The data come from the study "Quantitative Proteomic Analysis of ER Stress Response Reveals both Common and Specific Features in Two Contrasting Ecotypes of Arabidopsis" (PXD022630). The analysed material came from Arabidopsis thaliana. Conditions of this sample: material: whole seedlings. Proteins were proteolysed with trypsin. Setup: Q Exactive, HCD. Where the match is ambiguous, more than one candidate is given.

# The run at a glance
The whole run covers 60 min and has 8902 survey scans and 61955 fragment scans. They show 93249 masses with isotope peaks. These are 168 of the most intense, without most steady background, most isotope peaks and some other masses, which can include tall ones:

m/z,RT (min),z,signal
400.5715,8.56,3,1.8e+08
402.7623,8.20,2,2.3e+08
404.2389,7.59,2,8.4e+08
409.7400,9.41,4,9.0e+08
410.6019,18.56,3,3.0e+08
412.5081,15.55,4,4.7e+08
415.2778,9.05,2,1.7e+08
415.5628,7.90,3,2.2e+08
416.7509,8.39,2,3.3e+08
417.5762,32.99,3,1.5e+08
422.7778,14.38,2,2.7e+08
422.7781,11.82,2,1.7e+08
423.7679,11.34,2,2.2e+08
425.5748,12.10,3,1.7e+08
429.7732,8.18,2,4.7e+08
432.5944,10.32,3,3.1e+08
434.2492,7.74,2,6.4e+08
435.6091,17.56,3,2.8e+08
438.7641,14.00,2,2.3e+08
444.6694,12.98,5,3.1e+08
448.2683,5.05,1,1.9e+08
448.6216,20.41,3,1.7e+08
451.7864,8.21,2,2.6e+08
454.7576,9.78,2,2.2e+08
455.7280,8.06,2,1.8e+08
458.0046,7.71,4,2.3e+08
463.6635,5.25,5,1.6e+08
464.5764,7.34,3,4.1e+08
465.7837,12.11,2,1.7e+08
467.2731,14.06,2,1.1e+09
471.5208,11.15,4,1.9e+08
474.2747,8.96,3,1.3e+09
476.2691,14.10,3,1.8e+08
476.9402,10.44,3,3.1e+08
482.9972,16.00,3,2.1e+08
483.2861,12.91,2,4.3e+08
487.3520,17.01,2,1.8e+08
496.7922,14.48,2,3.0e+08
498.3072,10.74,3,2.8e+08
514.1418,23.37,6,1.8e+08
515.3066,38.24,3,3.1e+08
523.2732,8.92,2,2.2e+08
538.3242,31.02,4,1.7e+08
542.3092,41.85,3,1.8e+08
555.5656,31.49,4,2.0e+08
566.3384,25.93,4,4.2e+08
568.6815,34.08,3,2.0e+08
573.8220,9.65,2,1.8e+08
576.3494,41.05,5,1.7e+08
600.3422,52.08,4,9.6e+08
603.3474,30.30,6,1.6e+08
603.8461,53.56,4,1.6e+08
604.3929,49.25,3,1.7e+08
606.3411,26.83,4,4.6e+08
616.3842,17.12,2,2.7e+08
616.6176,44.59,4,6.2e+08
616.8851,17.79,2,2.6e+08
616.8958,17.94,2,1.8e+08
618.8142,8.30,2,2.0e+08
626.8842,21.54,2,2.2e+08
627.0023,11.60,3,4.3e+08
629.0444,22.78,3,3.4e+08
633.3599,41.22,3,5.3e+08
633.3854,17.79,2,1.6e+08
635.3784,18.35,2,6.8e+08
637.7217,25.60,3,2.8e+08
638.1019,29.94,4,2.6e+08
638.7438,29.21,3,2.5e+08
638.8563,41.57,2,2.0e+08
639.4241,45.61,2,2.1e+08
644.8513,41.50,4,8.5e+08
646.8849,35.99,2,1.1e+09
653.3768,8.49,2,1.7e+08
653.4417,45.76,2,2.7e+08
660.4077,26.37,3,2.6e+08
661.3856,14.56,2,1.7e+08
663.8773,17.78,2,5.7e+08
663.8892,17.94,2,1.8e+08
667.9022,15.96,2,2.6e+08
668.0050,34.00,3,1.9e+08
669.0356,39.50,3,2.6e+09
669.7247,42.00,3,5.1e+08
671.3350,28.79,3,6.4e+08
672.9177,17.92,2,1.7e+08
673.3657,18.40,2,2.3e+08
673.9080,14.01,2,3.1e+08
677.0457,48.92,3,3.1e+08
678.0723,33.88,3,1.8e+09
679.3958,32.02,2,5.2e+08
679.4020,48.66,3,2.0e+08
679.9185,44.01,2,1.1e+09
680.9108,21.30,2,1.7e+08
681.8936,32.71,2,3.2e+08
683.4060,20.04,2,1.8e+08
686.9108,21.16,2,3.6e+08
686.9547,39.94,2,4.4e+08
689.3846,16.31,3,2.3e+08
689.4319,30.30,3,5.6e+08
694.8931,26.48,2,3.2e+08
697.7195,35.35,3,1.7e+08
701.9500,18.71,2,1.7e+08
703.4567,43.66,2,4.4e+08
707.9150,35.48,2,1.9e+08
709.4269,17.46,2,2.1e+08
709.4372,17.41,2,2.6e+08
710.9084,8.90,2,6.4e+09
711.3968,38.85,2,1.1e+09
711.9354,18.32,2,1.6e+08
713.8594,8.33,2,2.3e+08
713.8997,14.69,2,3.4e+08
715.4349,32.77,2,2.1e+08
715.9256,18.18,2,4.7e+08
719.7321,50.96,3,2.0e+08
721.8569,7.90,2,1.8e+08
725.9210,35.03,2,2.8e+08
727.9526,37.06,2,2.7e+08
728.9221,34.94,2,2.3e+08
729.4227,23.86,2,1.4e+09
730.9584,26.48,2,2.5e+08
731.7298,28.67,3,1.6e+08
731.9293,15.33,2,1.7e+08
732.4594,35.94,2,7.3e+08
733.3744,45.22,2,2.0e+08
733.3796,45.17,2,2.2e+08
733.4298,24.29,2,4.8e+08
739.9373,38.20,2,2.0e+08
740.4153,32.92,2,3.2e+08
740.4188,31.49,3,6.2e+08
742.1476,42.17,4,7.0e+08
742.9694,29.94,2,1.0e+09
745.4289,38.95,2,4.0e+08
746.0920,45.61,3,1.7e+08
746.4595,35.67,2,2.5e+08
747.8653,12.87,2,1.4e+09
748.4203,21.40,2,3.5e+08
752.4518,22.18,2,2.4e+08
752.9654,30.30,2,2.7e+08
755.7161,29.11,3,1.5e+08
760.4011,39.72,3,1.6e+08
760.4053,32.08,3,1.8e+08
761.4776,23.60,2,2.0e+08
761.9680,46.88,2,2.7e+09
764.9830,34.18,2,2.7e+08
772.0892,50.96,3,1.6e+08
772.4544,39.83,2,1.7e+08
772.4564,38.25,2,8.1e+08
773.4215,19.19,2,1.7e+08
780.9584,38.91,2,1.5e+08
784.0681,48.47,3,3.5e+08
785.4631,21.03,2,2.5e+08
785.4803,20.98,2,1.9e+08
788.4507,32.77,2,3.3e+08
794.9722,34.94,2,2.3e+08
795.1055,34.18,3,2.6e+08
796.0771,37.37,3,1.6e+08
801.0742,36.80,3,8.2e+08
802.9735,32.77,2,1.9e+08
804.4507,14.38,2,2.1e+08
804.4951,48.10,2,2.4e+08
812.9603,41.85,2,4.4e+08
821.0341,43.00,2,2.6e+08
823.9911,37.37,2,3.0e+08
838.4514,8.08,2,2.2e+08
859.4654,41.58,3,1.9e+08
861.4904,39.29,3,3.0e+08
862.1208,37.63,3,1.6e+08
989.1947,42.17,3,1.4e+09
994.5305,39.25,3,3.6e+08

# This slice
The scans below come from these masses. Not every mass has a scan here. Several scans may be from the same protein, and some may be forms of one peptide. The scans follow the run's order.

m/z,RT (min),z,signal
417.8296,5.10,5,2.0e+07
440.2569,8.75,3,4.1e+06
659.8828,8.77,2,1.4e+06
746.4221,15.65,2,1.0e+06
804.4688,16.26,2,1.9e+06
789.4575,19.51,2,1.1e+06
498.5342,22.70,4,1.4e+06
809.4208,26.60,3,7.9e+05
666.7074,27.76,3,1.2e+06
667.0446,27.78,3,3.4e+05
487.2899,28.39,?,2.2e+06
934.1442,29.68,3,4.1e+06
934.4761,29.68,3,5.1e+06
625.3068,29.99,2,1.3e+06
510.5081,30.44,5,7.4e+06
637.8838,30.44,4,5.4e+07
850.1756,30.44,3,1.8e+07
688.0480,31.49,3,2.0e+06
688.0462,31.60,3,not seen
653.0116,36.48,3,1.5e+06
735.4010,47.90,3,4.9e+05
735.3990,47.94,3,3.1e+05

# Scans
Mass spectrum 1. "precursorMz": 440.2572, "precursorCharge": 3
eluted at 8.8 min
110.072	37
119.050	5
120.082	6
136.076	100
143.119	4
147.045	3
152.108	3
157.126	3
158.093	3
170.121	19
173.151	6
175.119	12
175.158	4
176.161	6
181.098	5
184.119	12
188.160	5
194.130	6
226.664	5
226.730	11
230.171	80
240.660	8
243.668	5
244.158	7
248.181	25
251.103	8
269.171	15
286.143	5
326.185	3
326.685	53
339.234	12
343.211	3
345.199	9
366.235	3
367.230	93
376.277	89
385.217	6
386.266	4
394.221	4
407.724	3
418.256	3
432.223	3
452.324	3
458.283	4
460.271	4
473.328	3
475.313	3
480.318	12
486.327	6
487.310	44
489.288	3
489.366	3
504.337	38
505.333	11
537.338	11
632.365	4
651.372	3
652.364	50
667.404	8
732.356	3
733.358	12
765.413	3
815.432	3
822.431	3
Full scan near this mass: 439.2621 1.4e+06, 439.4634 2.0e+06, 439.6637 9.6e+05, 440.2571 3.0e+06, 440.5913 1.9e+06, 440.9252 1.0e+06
Candidate sequences:
1) [TMT6plex]-HLGDYQK[TMT6plex] | 90%
From: Alpha-L-fucosidase 2 (FUC95A, Q8L7W8)
Ions assigned: 376.277 (y1), 504.337 (y2), 667.404 (y3), 367.230 (b1), 184.119 (b1++), 480.318 (b2), 240.660 (b2++), 537.338 (b3), 269.171 (b3++), 652.364 (b4), 326.685 (b4++), 815.432 (b5), 486.327 (y2-H2O), 487.310 (y2-NH3), 244.158 (y2-NH3++), 822.431 (y5-NH3), 339.234 (a1), 452.324 (a2), 286.143 (internal LGD), 110.072 (Imm-H), 136.076 (Imm-Y), 230.171 (cleaved tag), 505.333 (y2 isotope)

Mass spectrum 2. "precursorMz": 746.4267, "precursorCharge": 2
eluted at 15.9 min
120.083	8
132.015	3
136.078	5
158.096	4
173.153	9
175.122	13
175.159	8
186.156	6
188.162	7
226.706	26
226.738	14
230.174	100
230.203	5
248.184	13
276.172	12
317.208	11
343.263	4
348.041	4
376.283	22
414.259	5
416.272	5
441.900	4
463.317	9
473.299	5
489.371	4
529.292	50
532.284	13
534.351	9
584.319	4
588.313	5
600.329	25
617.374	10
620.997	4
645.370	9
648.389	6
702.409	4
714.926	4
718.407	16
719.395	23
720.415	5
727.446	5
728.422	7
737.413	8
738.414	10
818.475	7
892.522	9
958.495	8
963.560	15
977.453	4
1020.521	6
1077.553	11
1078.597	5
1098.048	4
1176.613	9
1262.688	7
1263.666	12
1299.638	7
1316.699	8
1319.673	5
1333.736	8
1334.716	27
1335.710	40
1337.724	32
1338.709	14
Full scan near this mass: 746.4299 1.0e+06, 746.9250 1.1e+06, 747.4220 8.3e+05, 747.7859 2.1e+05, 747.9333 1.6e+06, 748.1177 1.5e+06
Candidate sequences:
1) [TMT6plex]-PSDAFPNASK[TMT6plex] | 99%
From: Elongation factor 1-beta 2 (At5g19510, Q9SCX3)
Ions assigned: 376.283 (y1), 463.317 (y2), 534.351 (y3), 648.389 (y4), 892.522 (y6), 963.560 (y7), 1078.597 (y8), 414.259 (b2), 529.292 (b3), 600.329 (b4), 958.495 (b7), 727.446 (y5-H2O), 728.422 (y5-NH3), 737.413 (precursor-H2O++), 120.083 (Imm-F), 230.174 (cleaved tag)

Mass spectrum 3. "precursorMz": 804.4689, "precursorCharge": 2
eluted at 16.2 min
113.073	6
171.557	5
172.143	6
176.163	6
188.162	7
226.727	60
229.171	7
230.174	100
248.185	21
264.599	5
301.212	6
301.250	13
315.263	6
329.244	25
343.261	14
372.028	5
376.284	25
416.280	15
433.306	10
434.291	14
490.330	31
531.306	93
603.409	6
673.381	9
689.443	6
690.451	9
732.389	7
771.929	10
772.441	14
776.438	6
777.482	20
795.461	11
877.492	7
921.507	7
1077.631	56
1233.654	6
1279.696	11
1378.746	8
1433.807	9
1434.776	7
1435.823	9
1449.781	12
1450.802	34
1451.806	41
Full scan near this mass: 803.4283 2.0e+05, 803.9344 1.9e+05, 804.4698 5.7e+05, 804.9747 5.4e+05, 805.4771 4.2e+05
Candidate sequences:
1) [TMT6plex]-VSN[Deamidated]GGSVSSLGGK[TMT6plex] | 99%
From: Alpha-L-fucosidase 2 (FUC95A, Q8L7W8)
Ions assigned: 376.284 (y1), 433.306 (y2), 490.330 (y3), 603.409 (y4), 690.451 (y5), 777.482 (y6), 1077.631 (y10), 1279.696 (y12), 329.244 (b1), 416.280 (b2), 531.306 (b3), 732.389 (b6), 301.250 (a1), 795.461 (precursor-H2O++), 230.174 (cleaved tag)

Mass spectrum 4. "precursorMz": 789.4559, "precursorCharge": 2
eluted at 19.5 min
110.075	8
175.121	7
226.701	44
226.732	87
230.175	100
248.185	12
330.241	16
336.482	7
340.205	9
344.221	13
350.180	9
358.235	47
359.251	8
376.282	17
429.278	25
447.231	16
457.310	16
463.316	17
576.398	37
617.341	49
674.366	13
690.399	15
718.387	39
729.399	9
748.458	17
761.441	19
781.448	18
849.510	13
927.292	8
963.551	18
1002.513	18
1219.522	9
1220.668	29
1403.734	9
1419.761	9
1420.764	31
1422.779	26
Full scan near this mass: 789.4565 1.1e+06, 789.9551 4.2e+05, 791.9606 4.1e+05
Candidate sequences:
1) [TMT6plex]-QAWNTGDLSK[TMT6plex] | 99%
From: Palmitoyl-monogalactosyldiacylglycerol delta-7 desaturase, chloroplastic (ADS3, Q949X0)
Ions assigned: 376.282 (y1), 463.316 (y2), 576.398 (y3), 748.458 (y5), 849.510 (y6), 963.551 (y7), 1220.668 (y9), 358.235 (b1), 429.278 (b2), 729.399 (b4), 1002.513 (b7), 359.251 (y1-NH3), 330.241 (a1), 230.175 (cleaved tag)

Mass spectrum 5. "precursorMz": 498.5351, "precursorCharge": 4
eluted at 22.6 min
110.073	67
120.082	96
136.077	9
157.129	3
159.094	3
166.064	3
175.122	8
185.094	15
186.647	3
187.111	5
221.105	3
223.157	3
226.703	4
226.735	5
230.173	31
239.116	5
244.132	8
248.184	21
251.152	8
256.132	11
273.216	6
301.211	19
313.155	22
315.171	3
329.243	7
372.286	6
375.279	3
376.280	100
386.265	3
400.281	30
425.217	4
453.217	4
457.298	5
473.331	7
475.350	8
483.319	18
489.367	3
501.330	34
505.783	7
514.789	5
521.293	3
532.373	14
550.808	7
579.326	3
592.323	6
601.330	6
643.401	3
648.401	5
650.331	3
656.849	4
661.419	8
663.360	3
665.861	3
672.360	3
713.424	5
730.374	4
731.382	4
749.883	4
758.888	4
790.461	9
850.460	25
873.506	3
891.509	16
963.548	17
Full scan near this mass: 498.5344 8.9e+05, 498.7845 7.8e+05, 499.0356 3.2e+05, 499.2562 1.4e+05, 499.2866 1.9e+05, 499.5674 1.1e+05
Candidate sequences:
1) [TMT6plex]-AVTFSDLHTEEGVK[TMT6plex] | 99%
From: Elongation factor 1-beta 2 (At5g19510, Q9SCX3)
Ions assigned: 376.280 (y1), 475.350 (y2), 532.373 (y3), 661.419 (y4), 790.461 (y5), 891.509 (y6), 514.789 (y7++), 672.360 (y10++), 301.211 (b1), 400.281 (b2), 501.330 (b3), 648.401 (b4), 850.460 (b6), 963.548 (b7), 550.808 (b8++), 601.330 (b9++), 730.374 (b11++), 758.888 (b12++), 643.401 (y4-H2O), 873.506 (y6-H2O), 505.783 (y7-H2O++), 663.360 (y10-H2O++), 483.319 (b3-H2O), 592.323 (b9-H2O++), 656.849 (b10-H2O++), 749.883 (b12-H2O++), 273.216 (a1), 372.286 (a2), 473.331 (a3), 221.105 (internal HT-H2O), 223.157 (internal LH-CO), 239.116 (internal HT), 251.152 (internal LH), 453.217 (internal SDLH), 110.073 (Imm-H), 120.082 (Imm-F), 230.173 (cleaved tag)

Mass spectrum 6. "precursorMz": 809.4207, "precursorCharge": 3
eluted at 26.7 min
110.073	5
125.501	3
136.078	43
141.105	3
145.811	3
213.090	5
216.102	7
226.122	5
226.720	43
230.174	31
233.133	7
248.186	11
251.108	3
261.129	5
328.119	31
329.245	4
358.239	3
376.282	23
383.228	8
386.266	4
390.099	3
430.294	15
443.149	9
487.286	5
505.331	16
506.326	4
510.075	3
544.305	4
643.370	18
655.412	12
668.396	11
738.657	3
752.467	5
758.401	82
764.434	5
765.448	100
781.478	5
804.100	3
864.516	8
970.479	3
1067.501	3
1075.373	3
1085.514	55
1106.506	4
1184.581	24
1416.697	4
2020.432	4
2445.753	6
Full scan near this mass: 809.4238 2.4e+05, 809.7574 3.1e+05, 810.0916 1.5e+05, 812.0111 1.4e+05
Candidate sequences:
1) [TMT6plex]-QEGVDPDDVYSQVPYEK[TMT6plex] | 99%
From: Leucine aminopeptidase (LKHA4, Q9FY49)
Ions assigned: 376.282 (y1), 505.331 (y2), 668.396 (y3), 765.448 (y4), 383.228 (y4++), 864.516 (y5), 358.239 (b1), 487.286 (b2), 544.305 (b3), 643.370 (b4), 758.401 (b5), 970.479 (b7), 1085.514 (b8), 1184.581 (b9), 1067.501 (b8-H2O), 1416.697 (b11-H2O), 213.090 (internal DP), 216.102 (internal SQ), 233.133 (internal PY-CO), 251.108 (internal YS), 261.129 (internal PY), 328.119 (internal DPD), 443.149 (internal DPDD), 136.078 (Imm-Y), 230.174 (cleaved tag), 506.326 (y2 isotope)

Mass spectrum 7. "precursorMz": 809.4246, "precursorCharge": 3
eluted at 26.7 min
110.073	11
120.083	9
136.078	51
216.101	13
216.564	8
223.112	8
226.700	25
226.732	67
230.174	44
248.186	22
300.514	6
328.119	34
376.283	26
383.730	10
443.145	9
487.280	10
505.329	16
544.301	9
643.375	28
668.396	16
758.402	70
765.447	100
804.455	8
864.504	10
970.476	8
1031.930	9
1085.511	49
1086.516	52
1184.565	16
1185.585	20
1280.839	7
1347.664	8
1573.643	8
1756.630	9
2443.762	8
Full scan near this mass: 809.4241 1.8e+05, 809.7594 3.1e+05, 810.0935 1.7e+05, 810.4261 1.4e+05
The same precursor as scan 6 and at about the same time. Shared peaks include that scan's b7, b8, b9, y1, y2, y3, y4 and y5.
Candidate sequences:
1) [TMT6plex]-QEGVDPDDVYSQVPYEK[TMT6plex] | 99%
From: Leucine aminopeptidase (LKHA4, Q9FY49)
Ions assigned: 376.283 (y1), 505.329 (y2), 668.396 (y3), 765.447 (y4), 864.504 (y5), 487.280 (b2), 544.301 (b3), 643.375 (b4), 758.402 (b5), 970.476 (b7), 1085.511 (b8), 1184.565 (b9), 1347.664 (b10), 216.101 (internal SQ), 328.119 (internal DPD), 443.145 (internal DPDD), 136.078 (Imm-Y), 230.174 (cleaved tag), 1086.516 (b8 isotope), 1185.585 (b9 isotope)

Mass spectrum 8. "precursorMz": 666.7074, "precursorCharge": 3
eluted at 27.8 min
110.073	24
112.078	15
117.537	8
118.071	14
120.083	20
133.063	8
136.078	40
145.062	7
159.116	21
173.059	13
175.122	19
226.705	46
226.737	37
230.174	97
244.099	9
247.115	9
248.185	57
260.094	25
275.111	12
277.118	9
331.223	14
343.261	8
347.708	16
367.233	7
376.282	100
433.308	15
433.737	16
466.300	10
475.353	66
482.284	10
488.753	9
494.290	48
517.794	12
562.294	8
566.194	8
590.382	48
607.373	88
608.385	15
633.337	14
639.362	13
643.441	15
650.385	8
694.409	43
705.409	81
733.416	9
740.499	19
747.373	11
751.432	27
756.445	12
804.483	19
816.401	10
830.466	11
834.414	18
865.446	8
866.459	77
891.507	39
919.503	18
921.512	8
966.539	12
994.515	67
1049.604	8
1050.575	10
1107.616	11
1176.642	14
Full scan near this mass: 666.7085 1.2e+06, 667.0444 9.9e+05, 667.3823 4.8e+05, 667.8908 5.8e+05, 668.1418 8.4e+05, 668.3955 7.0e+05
Candidate sequences:
1) [TMT6plex]-TYISGDQLSVDDVK[TMT6plex] | 99%
From: Elongation factor 1-beta 2 (At5g19510, Q9SCX3) (or a close relative)
Ions assigned: 376.282 (y1), 475.353 (y2), 590.382 (y3), 705.409 (y4), 804.483 (y5), 891.507 (y6), 331.223 (b1), 494.290 (b2), 607.373 (b3), 694.409 (b4), 751.432 (b5), 866.459 (b6), 994.515 (b7), 1107.616 (b8), 733.416 (b5-H2O), 1176.642 (b9-H2O), 466.300 (a2), 966.539 (a7), 145.062 (internal SG), 173.059 (internal GD), 244.099 (internal DQ), 260.094 (internal SGD), 136.078 (Imm-Y), 230.174 (cleaved tag), 608.385 (b3 isotope)

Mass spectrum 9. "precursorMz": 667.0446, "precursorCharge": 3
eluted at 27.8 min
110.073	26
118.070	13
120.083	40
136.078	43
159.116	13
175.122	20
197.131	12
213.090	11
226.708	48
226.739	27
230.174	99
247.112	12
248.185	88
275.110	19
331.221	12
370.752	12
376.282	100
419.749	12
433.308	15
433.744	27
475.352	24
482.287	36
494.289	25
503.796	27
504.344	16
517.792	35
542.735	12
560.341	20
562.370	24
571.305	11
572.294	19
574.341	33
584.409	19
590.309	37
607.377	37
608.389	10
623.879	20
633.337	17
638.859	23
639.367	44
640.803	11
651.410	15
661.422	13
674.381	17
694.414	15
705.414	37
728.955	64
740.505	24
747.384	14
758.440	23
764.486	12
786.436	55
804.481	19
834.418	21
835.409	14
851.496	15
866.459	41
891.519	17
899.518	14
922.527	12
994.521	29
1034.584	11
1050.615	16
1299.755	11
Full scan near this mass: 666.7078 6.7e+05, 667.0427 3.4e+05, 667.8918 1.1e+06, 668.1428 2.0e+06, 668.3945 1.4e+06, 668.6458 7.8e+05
Candidate sequences:
1) [TMT6plex]-TYISGDQLSVDDVK[TMT6plex] at M+1 | 99%
From: Elongation factor 1-beta 2 (At5g19510, Q9SCX3) (or a close relative)
Ions assigned: 376.282 (y1), 475.352 (y2), 705.414 (y4), 804.481 (y5), 891.519 (y6), 331.221 (b1), 494.289 (b2), 607.377 (b3), 694.414 (b4), 866.459 (b6), 994.521 (b7), 136.078 (Imm-Y), 230.174 (cleaved tag), 608.389 (b3 isotope)

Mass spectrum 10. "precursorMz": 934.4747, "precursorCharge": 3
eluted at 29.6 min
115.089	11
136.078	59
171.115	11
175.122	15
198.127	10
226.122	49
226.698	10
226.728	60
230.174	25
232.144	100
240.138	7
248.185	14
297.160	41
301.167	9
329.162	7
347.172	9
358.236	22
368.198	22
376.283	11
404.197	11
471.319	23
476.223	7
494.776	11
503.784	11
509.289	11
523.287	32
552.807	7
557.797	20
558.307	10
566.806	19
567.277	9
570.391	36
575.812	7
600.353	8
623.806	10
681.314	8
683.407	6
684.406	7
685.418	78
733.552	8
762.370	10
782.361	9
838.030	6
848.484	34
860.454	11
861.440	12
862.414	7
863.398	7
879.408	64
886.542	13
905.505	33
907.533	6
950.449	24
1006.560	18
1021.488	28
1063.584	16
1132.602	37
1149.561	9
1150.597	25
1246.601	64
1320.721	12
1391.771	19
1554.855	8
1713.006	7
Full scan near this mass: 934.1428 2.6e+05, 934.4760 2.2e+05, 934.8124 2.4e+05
Candidate sequences:
1) [TMT6plex]-QLVDYGTGSLGAYPQAAPTNYGN[Deamidated]GR at M+1 | 90%
From: Nuclear cap-binding protein subunit 2 (CBP20, Q9XFD1)
Ions assigned: 175.122 (y1), 232.144 (y2), 347.172 (y3), 404.197 (y4), 681.314 (y6), 782.361 (y7), 879.408 (y8), 950.449 (y9), 1021.488 (y10), 1149.561 (y11), 1246.601 (y12), 623.806 (y12++), 358.236 (b1), 471.319 (b2), 570.391 (b3), 685.418 (b4), 848.484 (b5), 905.505 (b6), 1006.560 (b7), 1063.584 (b8), 1150.597 (b9), 1320.721 (b11), 1391.771 (b12), 1554.855 (b13), 329.162 (y3-H2O), 1132.602 (b9-H2O), 171.115 (internal LG), 198.127 (internal PQ-CO), 226.122 (internal PQ), 240.138 (internal AAP), 297.160 (internal PQA), 368.198 (internal PQAA), 476.223 (internal PTNY), 136.078 (Imm-Y), 230.174 (cleaved tag)

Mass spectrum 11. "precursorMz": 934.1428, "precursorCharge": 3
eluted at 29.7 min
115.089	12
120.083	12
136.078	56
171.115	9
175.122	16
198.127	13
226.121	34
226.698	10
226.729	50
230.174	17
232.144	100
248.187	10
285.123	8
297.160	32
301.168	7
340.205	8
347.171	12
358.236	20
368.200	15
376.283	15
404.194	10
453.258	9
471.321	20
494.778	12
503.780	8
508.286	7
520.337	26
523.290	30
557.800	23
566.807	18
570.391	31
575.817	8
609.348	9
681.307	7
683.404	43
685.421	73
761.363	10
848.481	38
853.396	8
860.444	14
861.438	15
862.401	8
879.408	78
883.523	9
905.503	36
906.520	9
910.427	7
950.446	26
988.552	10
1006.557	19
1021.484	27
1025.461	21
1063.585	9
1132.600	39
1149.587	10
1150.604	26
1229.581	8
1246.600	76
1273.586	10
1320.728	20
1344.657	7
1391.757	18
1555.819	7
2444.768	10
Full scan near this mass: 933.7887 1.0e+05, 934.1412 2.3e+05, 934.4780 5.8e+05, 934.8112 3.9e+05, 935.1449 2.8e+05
Candidate sequences:
1) [TMT6plex]-QLVDYGTGSLGAYPQAAPTNYGN[Deamidated]GR | 99%
From: Nuclear cap-binding protein subunit 2 (CBP20, Q9XFD1)
Ions assigned: 175.122 (y1), 232.144 (y2), 347.171 (y3), 404.194 (y4), 681.307 (y6), 879.408 (y8), 950.446 (y9), 1021.484 (y10), 1246.600 (y12), 358.236 (b1), 471.321 (b2), 570.391 (b3), 685.421 (b4), 848.481 (b5), 905.503 (b6), 1006.557 (b7), 1063.585 (b8), 1150.604 (b9), 1320.728 (b11), 1391.757 (b12), 1229.581 (y12-NH3), 988.552 (b7-H2O), 1132.600 (b9-H2O), 171.115 (internal LG), 198.127 (internal PQ-CO), 226.121 (internal PQ), 297.160 (internal PQA), 368.200 (internal PQAA), 136.078 (Imm-Y), 230.174 (cleaved tag), 906.520 (b6 isotope)

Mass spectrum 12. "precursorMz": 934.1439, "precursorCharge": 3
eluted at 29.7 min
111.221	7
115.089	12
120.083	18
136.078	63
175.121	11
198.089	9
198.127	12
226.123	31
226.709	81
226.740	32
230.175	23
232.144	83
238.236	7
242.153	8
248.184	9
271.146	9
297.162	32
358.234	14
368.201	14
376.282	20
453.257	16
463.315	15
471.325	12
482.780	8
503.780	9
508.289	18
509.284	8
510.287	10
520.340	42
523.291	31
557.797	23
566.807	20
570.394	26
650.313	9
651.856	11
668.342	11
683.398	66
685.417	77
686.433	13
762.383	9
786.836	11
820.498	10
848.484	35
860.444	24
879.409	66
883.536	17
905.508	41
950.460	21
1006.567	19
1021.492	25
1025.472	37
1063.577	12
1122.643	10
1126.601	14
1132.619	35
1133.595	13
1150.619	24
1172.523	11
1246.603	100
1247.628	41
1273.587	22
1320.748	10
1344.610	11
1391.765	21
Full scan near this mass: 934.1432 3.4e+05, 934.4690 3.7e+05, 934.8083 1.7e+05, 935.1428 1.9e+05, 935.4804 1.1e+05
Same precursor as scan 11 and at about the same time. Shared peaks include scan 11's b11, b12, y1, y2, y8, y9, y10 and y12.
Candidate sequences:
1) [TMT6plex]-QLVDYGTGSLGAYPQAAPTNYGN[Deamidated]GR | 98%
From: Nuclear cap-binding protein subunit 2 (CBP20, Q9XFD1)
Ions assigned: 175.121 (y1), 232.144 (y2), 879.409 (y8), 950.460 (y9), 1021.492 (y10), 1246.603 (y12), 358.234 (b1), 471.325 (b2), 570.394 (b3), 685.417 (b4), 848.484 (b5), 905.508 (b6), 1006.567 (b7), 1063.577 (b8), 1150.619 (b9), 1320.748 (b11), 1391.765 (b12), 860.444 (y17-H2O++), 1132.619 (b9-H2O), 1133.595 (b9-NH3), 820.498 (a5), 198.127 (internal PQ-CO), 226.123 (internal PQ), 242.153 (internal LGA), 271.146 (internal QAA), 297.162 (internal PQA), 368.201 (internal PQAA), 136.078 (Imm-Y), 230.175 (cleaved tag)

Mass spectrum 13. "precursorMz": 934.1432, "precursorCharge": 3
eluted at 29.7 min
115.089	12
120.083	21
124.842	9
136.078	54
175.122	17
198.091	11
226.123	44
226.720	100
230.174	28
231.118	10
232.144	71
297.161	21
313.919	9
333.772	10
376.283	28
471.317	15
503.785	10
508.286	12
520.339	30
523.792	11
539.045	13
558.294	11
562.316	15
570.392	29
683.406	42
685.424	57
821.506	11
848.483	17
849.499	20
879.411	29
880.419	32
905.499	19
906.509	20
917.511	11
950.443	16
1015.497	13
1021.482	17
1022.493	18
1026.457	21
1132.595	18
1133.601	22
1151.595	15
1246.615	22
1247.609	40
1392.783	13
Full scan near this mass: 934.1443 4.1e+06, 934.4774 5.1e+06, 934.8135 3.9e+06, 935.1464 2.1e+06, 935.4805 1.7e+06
Same precursor as scan 11 and at about the same time. Shared peaks include that scan's b5, b6, y1, y2, y8, y9, y10 and y12.
Candidate sequences:
1) [TMT6plex]-QLVDYGTGSLGAYPQAAPTNYGN[Deamidated]GR | 90%
From: Nuclear cap-binding protein subunit 2 (CBP20, Q9XFD1)
Ions assigned: 175.122 (y1), 232.144 (y2), 879.411 (y8), 950.443 (y9), 1021.482 (y10), 1246.615 (y12), 471.317 (b2), 570.392 (b3), 685.424 (b4), 848.483 (b5), 905.499 (b6), 1132.595 (b9-H2O), 1133.601 (b9-NH3), 297.161 (internal PQA), 136.078 (Imm-Y), 230.174 (cleaved tag), 880.419 (y8 isotope), 906.509 (b6 isotope), 1022.493 (y10 isotope)

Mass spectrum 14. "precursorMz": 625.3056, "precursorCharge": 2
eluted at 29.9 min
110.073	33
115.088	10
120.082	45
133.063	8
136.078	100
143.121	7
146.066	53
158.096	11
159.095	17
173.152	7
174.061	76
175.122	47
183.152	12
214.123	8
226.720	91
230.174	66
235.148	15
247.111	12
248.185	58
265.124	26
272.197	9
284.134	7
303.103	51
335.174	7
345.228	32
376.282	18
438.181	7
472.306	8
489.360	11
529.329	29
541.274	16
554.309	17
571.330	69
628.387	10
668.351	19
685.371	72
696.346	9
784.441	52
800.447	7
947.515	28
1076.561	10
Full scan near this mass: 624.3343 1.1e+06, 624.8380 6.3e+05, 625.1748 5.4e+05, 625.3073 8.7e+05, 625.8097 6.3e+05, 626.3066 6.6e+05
Candidate sequences:
1) [Acetyl]-MEYVNPEGLR | 99%
From: Exosome complex component RRP41 homolog (RRP41, Q9SP08)
Ions assigned: 175.122 (y1), 345.228 (y3), 571.330 (y5), 685.371 (y6), 784.441 (y7), 947.515 (y8), 1076.561 (y9), 174.061 (b1), 303.103 (b2), 158.096 (y1-NH3), 554.309 (y5-NH3), 668.351 (y6-NH3), 146.066 (a1), 438.181 (a3), 214.123 (internal VN), 284.134 (internal PEG), 136.078 (Imm-Y)

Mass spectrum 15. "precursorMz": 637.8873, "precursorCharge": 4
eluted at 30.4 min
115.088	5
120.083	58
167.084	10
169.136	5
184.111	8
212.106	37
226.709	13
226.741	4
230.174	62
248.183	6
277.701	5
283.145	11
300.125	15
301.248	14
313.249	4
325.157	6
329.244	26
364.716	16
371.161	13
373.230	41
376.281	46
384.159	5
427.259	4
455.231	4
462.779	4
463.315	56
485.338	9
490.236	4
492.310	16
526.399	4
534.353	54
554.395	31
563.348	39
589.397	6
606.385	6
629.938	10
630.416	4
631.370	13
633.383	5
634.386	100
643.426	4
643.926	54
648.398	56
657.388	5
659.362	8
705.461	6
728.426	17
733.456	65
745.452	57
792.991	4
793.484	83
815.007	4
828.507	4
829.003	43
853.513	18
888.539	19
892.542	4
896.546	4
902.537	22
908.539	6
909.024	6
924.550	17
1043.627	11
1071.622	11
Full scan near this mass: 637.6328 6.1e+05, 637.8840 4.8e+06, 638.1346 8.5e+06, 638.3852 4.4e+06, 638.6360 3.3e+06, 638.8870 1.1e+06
Compared with scan 2, the neutral mass is about 1056.68 Da heavier. The peaks in common include scan 2's y1, y2, y3 and y4.
Candidate sequences:
1) [TMT6plex]-VYAAVPVK[TMT6plex]PSDAFPNASK[TMT6plex] | 99%
From: Elongation factor 1-beta 2 (At5g19510, Q9SCX3)
Ions assigned: 376.281 (y1), 463.315 (y2), 534.353 (y3), 648.398 (y4), 745.452 (y5), 373.230 (y5++), 908.539 (y13++), 329.244 (b1), 492.310 (b2), 563.348 (b3), 634.386 (b4), 733.456 (b5), 643.926 (b8++), 793.484 (b11++), 829.003 (b12++), 902.537 (b13++), 631.370 (y4-NH3), 728.426 (y5-NH3), 364.716 (y5-NH3++), 301.248 (a1), 606.385 (a4), 705.461 (a5), 633.383 (precursor-H2O++++), 184.111 (internal PN-CO), 212.106 (internal PN), 283.145 (internal PNA), 300.125 (internal PSD), 371.161 (internal PSDA), 554.395 (internal PVK[TMT6plex]), 657.388 (internal K[TMT6plex]PSD), 853.513 (internal PVK[TMT6plex]PSD), 120.083 (Imm-F), 230.174 (cleaved tag)

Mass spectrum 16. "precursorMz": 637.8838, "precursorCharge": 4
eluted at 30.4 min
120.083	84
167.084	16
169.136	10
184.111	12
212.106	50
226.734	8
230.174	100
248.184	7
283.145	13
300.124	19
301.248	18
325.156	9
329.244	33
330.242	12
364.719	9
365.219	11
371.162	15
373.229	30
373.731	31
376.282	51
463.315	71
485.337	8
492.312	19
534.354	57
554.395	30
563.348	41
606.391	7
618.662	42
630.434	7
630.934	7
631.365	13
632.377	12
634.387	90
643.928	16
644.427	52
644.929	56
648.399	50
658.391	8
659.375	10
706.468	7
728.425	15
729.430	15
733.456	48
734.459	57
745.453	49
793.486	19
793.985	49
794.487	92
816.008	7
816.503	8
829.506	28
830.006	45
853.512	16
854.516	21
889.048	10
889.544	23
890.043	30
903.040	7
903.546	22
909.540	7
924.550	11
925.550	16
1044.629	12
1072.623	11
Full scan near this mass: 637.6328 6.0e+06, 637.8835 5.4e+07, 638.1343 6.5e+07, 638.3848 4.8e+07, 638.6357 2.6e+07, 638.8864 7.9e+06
Same precursor as scan 15 and at about the same time. The peaks in common include that scan's b8++, b11++, y1, y2, y3, y4, y5 and y5++.
Candidate sequences:
1) [TMT6plex]-VYAAVPVK[TMT6plex]PSDAFPNASK[TMT6plex] | 99%
From: Elongation factor 1-beta 2 (At5g19510, Q9SCX3)
Ions assigned: 376.282 (y1), 463.315 (y2), 534.354 (y3), 648.399 (y4), 745.453 (y5), 373.229 (y5++), 329.244 (b1), 492.312 (b2), 563.348 (b3), 634.387 (b4), 733.456 (b5), 643.928 (b8++), 793.486 (b11++), 631.365 (y4-NH3), 728.425 (y5-NH3), 364.719 (y5-NH3++), 301.248 (a1), 606.391 (a4), 184.111 (internal PN-CO), 212.106 (internal PN), 283.145 (internal PNA), 300.124 (internal PSD), 371.162 (internal PSDA), 554.395 (internal PVK[TMT6plex]), 853.512 (internal PVK[TMT6plex]PSD), 120.083 (Imm-F), 230.174 (cleaved tag), 330.242 (b1 isotope)

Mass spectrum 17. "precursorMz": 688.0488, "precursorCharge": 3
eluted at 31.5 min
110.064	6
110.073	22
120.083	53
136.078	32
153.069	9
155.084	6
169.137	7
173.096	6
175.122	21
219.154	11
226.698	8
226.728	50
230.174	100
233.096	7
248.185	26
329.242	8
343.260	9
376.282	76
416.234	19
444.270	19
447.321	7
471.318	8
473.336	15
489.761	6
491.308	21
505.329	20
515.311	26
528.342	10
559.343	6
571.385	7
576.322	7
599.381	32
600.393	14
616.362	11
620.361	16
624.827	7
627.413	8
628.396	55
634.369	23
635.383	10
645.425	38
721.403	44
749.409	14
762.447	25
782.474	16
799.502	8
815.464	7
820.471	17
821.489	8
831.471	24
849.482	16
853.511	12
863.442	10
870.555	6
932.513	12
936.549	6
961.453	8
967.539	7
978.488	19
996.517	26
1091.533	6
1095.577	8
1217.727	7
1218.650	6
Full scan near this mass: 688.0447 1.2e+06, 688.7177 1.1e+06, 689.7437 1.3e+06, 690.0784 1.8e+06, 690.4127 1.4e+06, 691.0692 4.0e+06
Candidate sequences:
1) [TMT6plex]-LQGAYSM[Oxidation]VFVTEDK[TMT6plex] | 99%
From: Amidophosphoribosyltransferase 2, chloroplastic (ASE2, Q9STG9) (or a close relative)
Ions assigned: 376.282 (y1), 491.308 (y2), 620.361 (y3), 721.403 (y4), 820.471 (y5), 967.539 (y6), 343.260 (b1), 471.318 (b2), 528.342 (b3), 599.381 (b4), 762.447 (b5), 849.482 (b6), 996.517 (b7), 1095.577 (b8), 831.471 (b6-H2O), 932.513 (b7-CH4SO), 571.385 (a4), 821.489 (a6), 120.083 (Imm-F), 136.078 (Imm-Y), 230.174 (cleaved tag), 600.393 (b4 isotope)

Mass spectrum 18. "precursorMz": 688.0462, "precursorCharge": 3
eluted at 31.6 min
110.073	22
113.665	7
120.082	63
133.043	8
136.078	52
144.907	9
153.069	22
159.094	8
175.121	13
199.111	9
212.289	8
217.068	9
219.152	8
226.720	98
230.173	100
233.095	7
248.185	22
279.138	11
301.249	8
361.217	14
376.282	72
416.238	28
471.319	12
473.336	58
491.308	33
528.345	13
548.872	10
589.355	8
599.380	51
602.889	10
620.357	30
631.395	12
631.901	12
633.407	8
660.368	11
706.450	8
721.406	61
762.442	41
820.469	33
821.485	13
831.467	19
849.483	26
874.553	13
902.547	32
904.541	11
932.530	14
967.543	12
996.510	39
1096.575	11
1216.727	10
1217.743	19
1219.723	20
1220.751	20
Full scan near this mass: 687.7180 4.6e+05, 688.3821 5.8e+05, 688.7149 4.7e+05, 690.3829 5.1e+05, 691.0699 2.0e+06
Same precursor as scan 17 and at about the same time. Recurring here: that scan's b6, b7, y1, y2, y3, y4, y5 and y6.
Candidate sequences:
1) [TMT6plex]-LQGAYSM[Oxidation]VFVTEDK[TMT6plex] | 99%
From: Amidophosphoribosyltransferase 2, chloroplastic (ASE2, Q9STG9) (or a close relative)
Ions assigned: 376.282 (y1), 491.308 (y2), 620.357 (y3), 721.406 (y4), 820.469 (y5), 967.543 (y6), 471.319 (b2), 528.345 (b3), 599.380 (b4), 762.442 (b5), 849.483 (b6), 996.510 (b7), 831.467 (b6-H2O), 932.530 (b7-CH4SO), 821.485 (a6), 120.082 (Imm-F), 136.078 (Imm-Y), 230.173 (cleaved tag)

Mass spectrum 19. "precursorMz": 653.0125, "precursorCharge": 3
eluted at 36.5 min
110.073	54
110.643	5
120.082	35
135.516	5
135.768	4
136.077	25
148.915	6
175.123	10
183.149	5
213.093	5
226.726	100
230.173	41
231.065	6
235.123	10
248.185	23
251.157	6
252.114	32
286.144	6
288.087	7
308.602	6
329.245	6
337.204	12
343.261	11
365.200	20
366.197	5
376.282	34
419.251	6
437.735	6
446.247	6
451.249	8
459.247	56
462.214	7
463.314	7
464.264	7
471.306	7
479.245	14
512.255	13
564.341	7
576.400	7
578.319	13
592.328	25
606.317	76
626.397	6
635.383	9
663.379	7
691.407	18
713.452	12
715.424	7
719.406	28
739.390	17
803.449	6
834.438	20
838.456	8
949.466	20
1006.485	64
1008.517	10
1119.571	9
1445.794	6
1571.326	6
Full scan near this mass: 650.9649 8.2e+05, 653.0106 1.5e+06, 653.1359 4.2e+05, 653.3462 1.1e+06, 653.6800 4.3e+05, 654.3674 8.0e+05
Candidate sequences:
1) [TMT6plex]-GGDFIDDGLVGGIHNIE | 99%
From: Amidophosphoribosyltransferase 2, chloroplastic (ASE2, Q9STG9)
Ions assigned: 512.255 (y4), 739.390 (y7), 838.456 (y8), 459.247 (b3), 606.317 (b4), 719.406 (b5), 834.438 (b6), 949.466 (b7), 1006.485 (b8), 1119.571 (b9), 1445.794 (b13), 578.319 (a4), 691.407 (a5), 231.065 (internal DD), 251.157 (internal IH), 252.114 (internal HN), 286.144 (internal DGL), 288.087 (internal DDG), 365.200 (internal IHN), 110.073 (Imm-H), 120.082 (Imm-F), 230.173 (cleaved tag)

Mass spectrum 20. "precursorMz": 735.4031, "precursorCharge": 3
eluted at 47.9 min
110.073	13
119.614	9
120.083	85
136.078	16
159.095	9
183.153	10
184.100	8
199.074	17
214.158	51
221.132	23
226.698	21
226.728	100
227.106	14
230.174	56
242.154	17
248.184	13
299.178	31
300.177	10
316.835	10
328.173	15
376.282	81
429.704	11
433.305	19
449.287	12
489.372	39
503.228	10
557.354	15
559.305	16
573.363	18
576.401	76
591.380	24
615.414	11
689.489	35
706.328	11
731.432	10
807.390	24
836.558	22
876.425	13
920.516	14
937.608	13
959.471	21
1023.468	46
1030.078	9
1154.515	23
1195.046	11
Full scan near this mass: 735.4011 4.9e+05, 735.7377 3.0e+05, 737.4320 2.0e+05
Candidate sequences:
1) [TMT6plex]-VN[Deamidated]DM[Oxidation]TSEMITFLSIK[TMT6plex] | 95%
From: Thiohydroximate-O-sulfate sulfur/sulfate-lyase (nitrile-forming) NSP1 (NSP1, Q9SDM9)
Ions assigned: 376.282 (y1), 489.372 (y2), 576.401 (y3), 689.489 (y4), 836.558 (y5), 937.608 (y6), 591.380 (y8++), 559.305 (b3), 807.390 (b5), 1023.468 (b7), 1154.515 (b8), 959.471 (b7-CH4SO), 120.083 (Imm-F), 230.174 (cleaved tag)

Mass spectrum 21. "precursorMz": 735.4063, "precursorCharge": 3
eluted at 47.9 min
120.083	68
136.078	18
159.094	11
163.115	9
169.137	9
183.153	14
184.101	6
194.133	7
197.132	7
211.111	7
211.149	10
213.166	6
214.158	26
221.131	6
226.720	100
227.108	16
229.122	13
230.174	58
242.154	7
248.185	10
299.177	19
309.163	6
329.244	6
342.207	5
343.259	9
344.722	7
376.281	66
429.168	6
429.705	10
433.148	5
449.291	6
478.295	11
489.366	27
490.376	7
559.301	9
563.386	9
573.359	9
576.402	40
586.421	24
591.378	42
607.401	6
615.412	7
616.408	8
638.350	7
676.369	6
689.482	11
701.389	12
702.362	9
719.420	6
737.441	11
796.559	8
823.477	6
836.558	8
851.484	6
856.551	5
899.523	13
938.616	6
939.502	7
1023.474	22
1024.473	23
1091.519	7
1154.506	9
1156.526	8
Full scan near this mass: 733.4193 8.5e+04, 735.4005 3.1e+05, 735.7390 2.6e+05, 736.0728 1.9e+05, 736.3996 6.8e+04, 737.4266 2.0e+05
Same precursor as scan 20 and at about the same time. Shared peaks include that scan's b7, b8, y1, y2, y3, y4, y5 and y8++.
Candidate sequences:
1) [TMT6plex]-VN[Deamidated]DM[Oxidation]TSEMITFLSIK[TMT6plex] | 95%
From: Thiohydroximate-O-sulfate sulfur/sulfate-lyase (nitrile-forming) NSP1 (NSP1, Q9SDM9)
Ions assigned: 376.281 (y1), 489.366 (y2), 576.402 (y3), 689.482 (y4), 836.558 (y5), 591.378 (y8++), 329.244 (b1), 559.301 (b3), 1023.474 (b7), 1154.506 (b8), 120.083 (Imm-F), 230.174 (cleaved tag), 490.376 (y2 isotope), 1024.473 (b7 isotope)

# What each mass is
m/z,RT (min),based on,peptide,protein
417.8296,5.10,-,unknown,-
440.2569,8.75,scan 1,[TMT6plex]-HLGDYQK[TMT6plex],FUC95A
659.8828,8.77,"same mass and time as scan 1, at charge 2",[TMT6plex]-HLGDYQK[TMT6plex],FUC95A
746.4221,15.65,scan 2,[TMT6plex]-PSDAFPNASK[TMT6plex],At5g19510
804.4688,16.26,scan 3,[TMT6plex]-VSN[Deamidated]GGSVSSLGGK[TMT6plex],FUC95A
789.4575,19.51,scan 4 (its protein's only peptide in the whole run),[TMT6plex]-QAWNTGDLSK[TMT6plex],ADS3 (rests on one peptide)
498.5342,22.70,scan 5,[TMT6plex]-AVTFSDLHTEEGVK[TMT6plex],At5g19510
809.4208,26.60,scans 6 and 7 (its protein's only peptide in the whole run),[TMT6plex]-QEGVDPDDVYSQVPYEK[TMT6plex],LKHA4 (rests on one peptide)
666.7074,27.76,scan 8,[TMT6plex]-TYISGDQLSVDDVK[TMT6plex],At5g19510 (or a close relative)
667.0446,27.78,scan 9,[TMT6plex]-TYISGDQLSVDDVK[TMT6plex] at M+1,At5g19510 (or a close relative)
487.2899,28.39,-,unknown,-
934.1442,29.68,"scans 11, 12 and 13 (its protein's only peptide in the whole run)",[TMT6plex]-QLVDYGTGSLGAYPQAAPTNYGN[Deamidated]GR,CBP20 (rests on one peptide)
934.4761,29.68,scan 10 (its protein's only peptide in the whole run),[TMT6plex]-QLVDYGTGSLGAYPQAAPTNYGN[Deamidated]GR at M+1,CBP20 (rests on one peptide)
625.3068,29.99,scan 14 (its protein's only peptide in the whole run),[Acetyl]-MEYVNPEGLR,RRP41 (rests on one peptide)
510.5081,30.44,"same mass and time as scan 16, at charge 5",[TMT6plex]-VYAAVPVK[TMT6plex]PSDAFPNASK[TMT6plex],At5g19510
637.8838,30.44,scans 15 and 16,[TMT6plex]-VYAAVPVK[TMT6plex]PSDAFPNASK[TMT6plex],At5g19510
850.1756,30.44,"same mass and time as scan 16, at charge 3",[TMT6plex]-VYAAVPVK[TMT6plex]PSDAFPNASK[TMT6plex],At5g19510
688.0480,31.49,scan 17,[TMT6plex]-LQGAYSM[Oxidation]VFVTEDK[TMT6plex],ASE2 (or a close relative)
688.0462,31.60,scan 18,[TMT6plex]-LQGAYSM[Oxidation]VFVTEDK[TMT6plex],ASE2 (or a close relative)
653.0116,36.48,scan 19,[TMT6plex]-GGDFIDDGLVGGIHNIE,ASE2
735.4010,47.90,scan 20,[TMT6plex]-VN[Deamidated]DM[Oxidation]TSEMITFLSIK[TMT6plex],NSP1
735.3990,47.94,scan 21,[TMT6plex]-VN[Deamidated]DM[Oxidation]TSEMITFLSIK[TMT6plex],NSP1

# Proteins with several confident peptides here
- Scans 1 and 3: 2 peptides of Alpha-L-fucosidase 2 (FUC95A, Q8L7W8). These scans cover residues 275-287 and 344-350 of its 843 residues.
- Scans 2, 5, 8, 9, 15 and 16: 4 peptides of Elongation factor 1-beta 2 (At5g19510, Q9SCX3). These scans cover residues 2-15 and 25-56 of its 224 residues. 1 of the peptides could also come from a close relative.
- Scans 17, 18 and 19: 2 peptides of Amidophosphoribosyltransferase 2, chloroplastic (ASE2, Q9STG9). These scans cover residues 240-253 and 540-556 of its 561 residues. 1 of the peptides could also come from a close relative.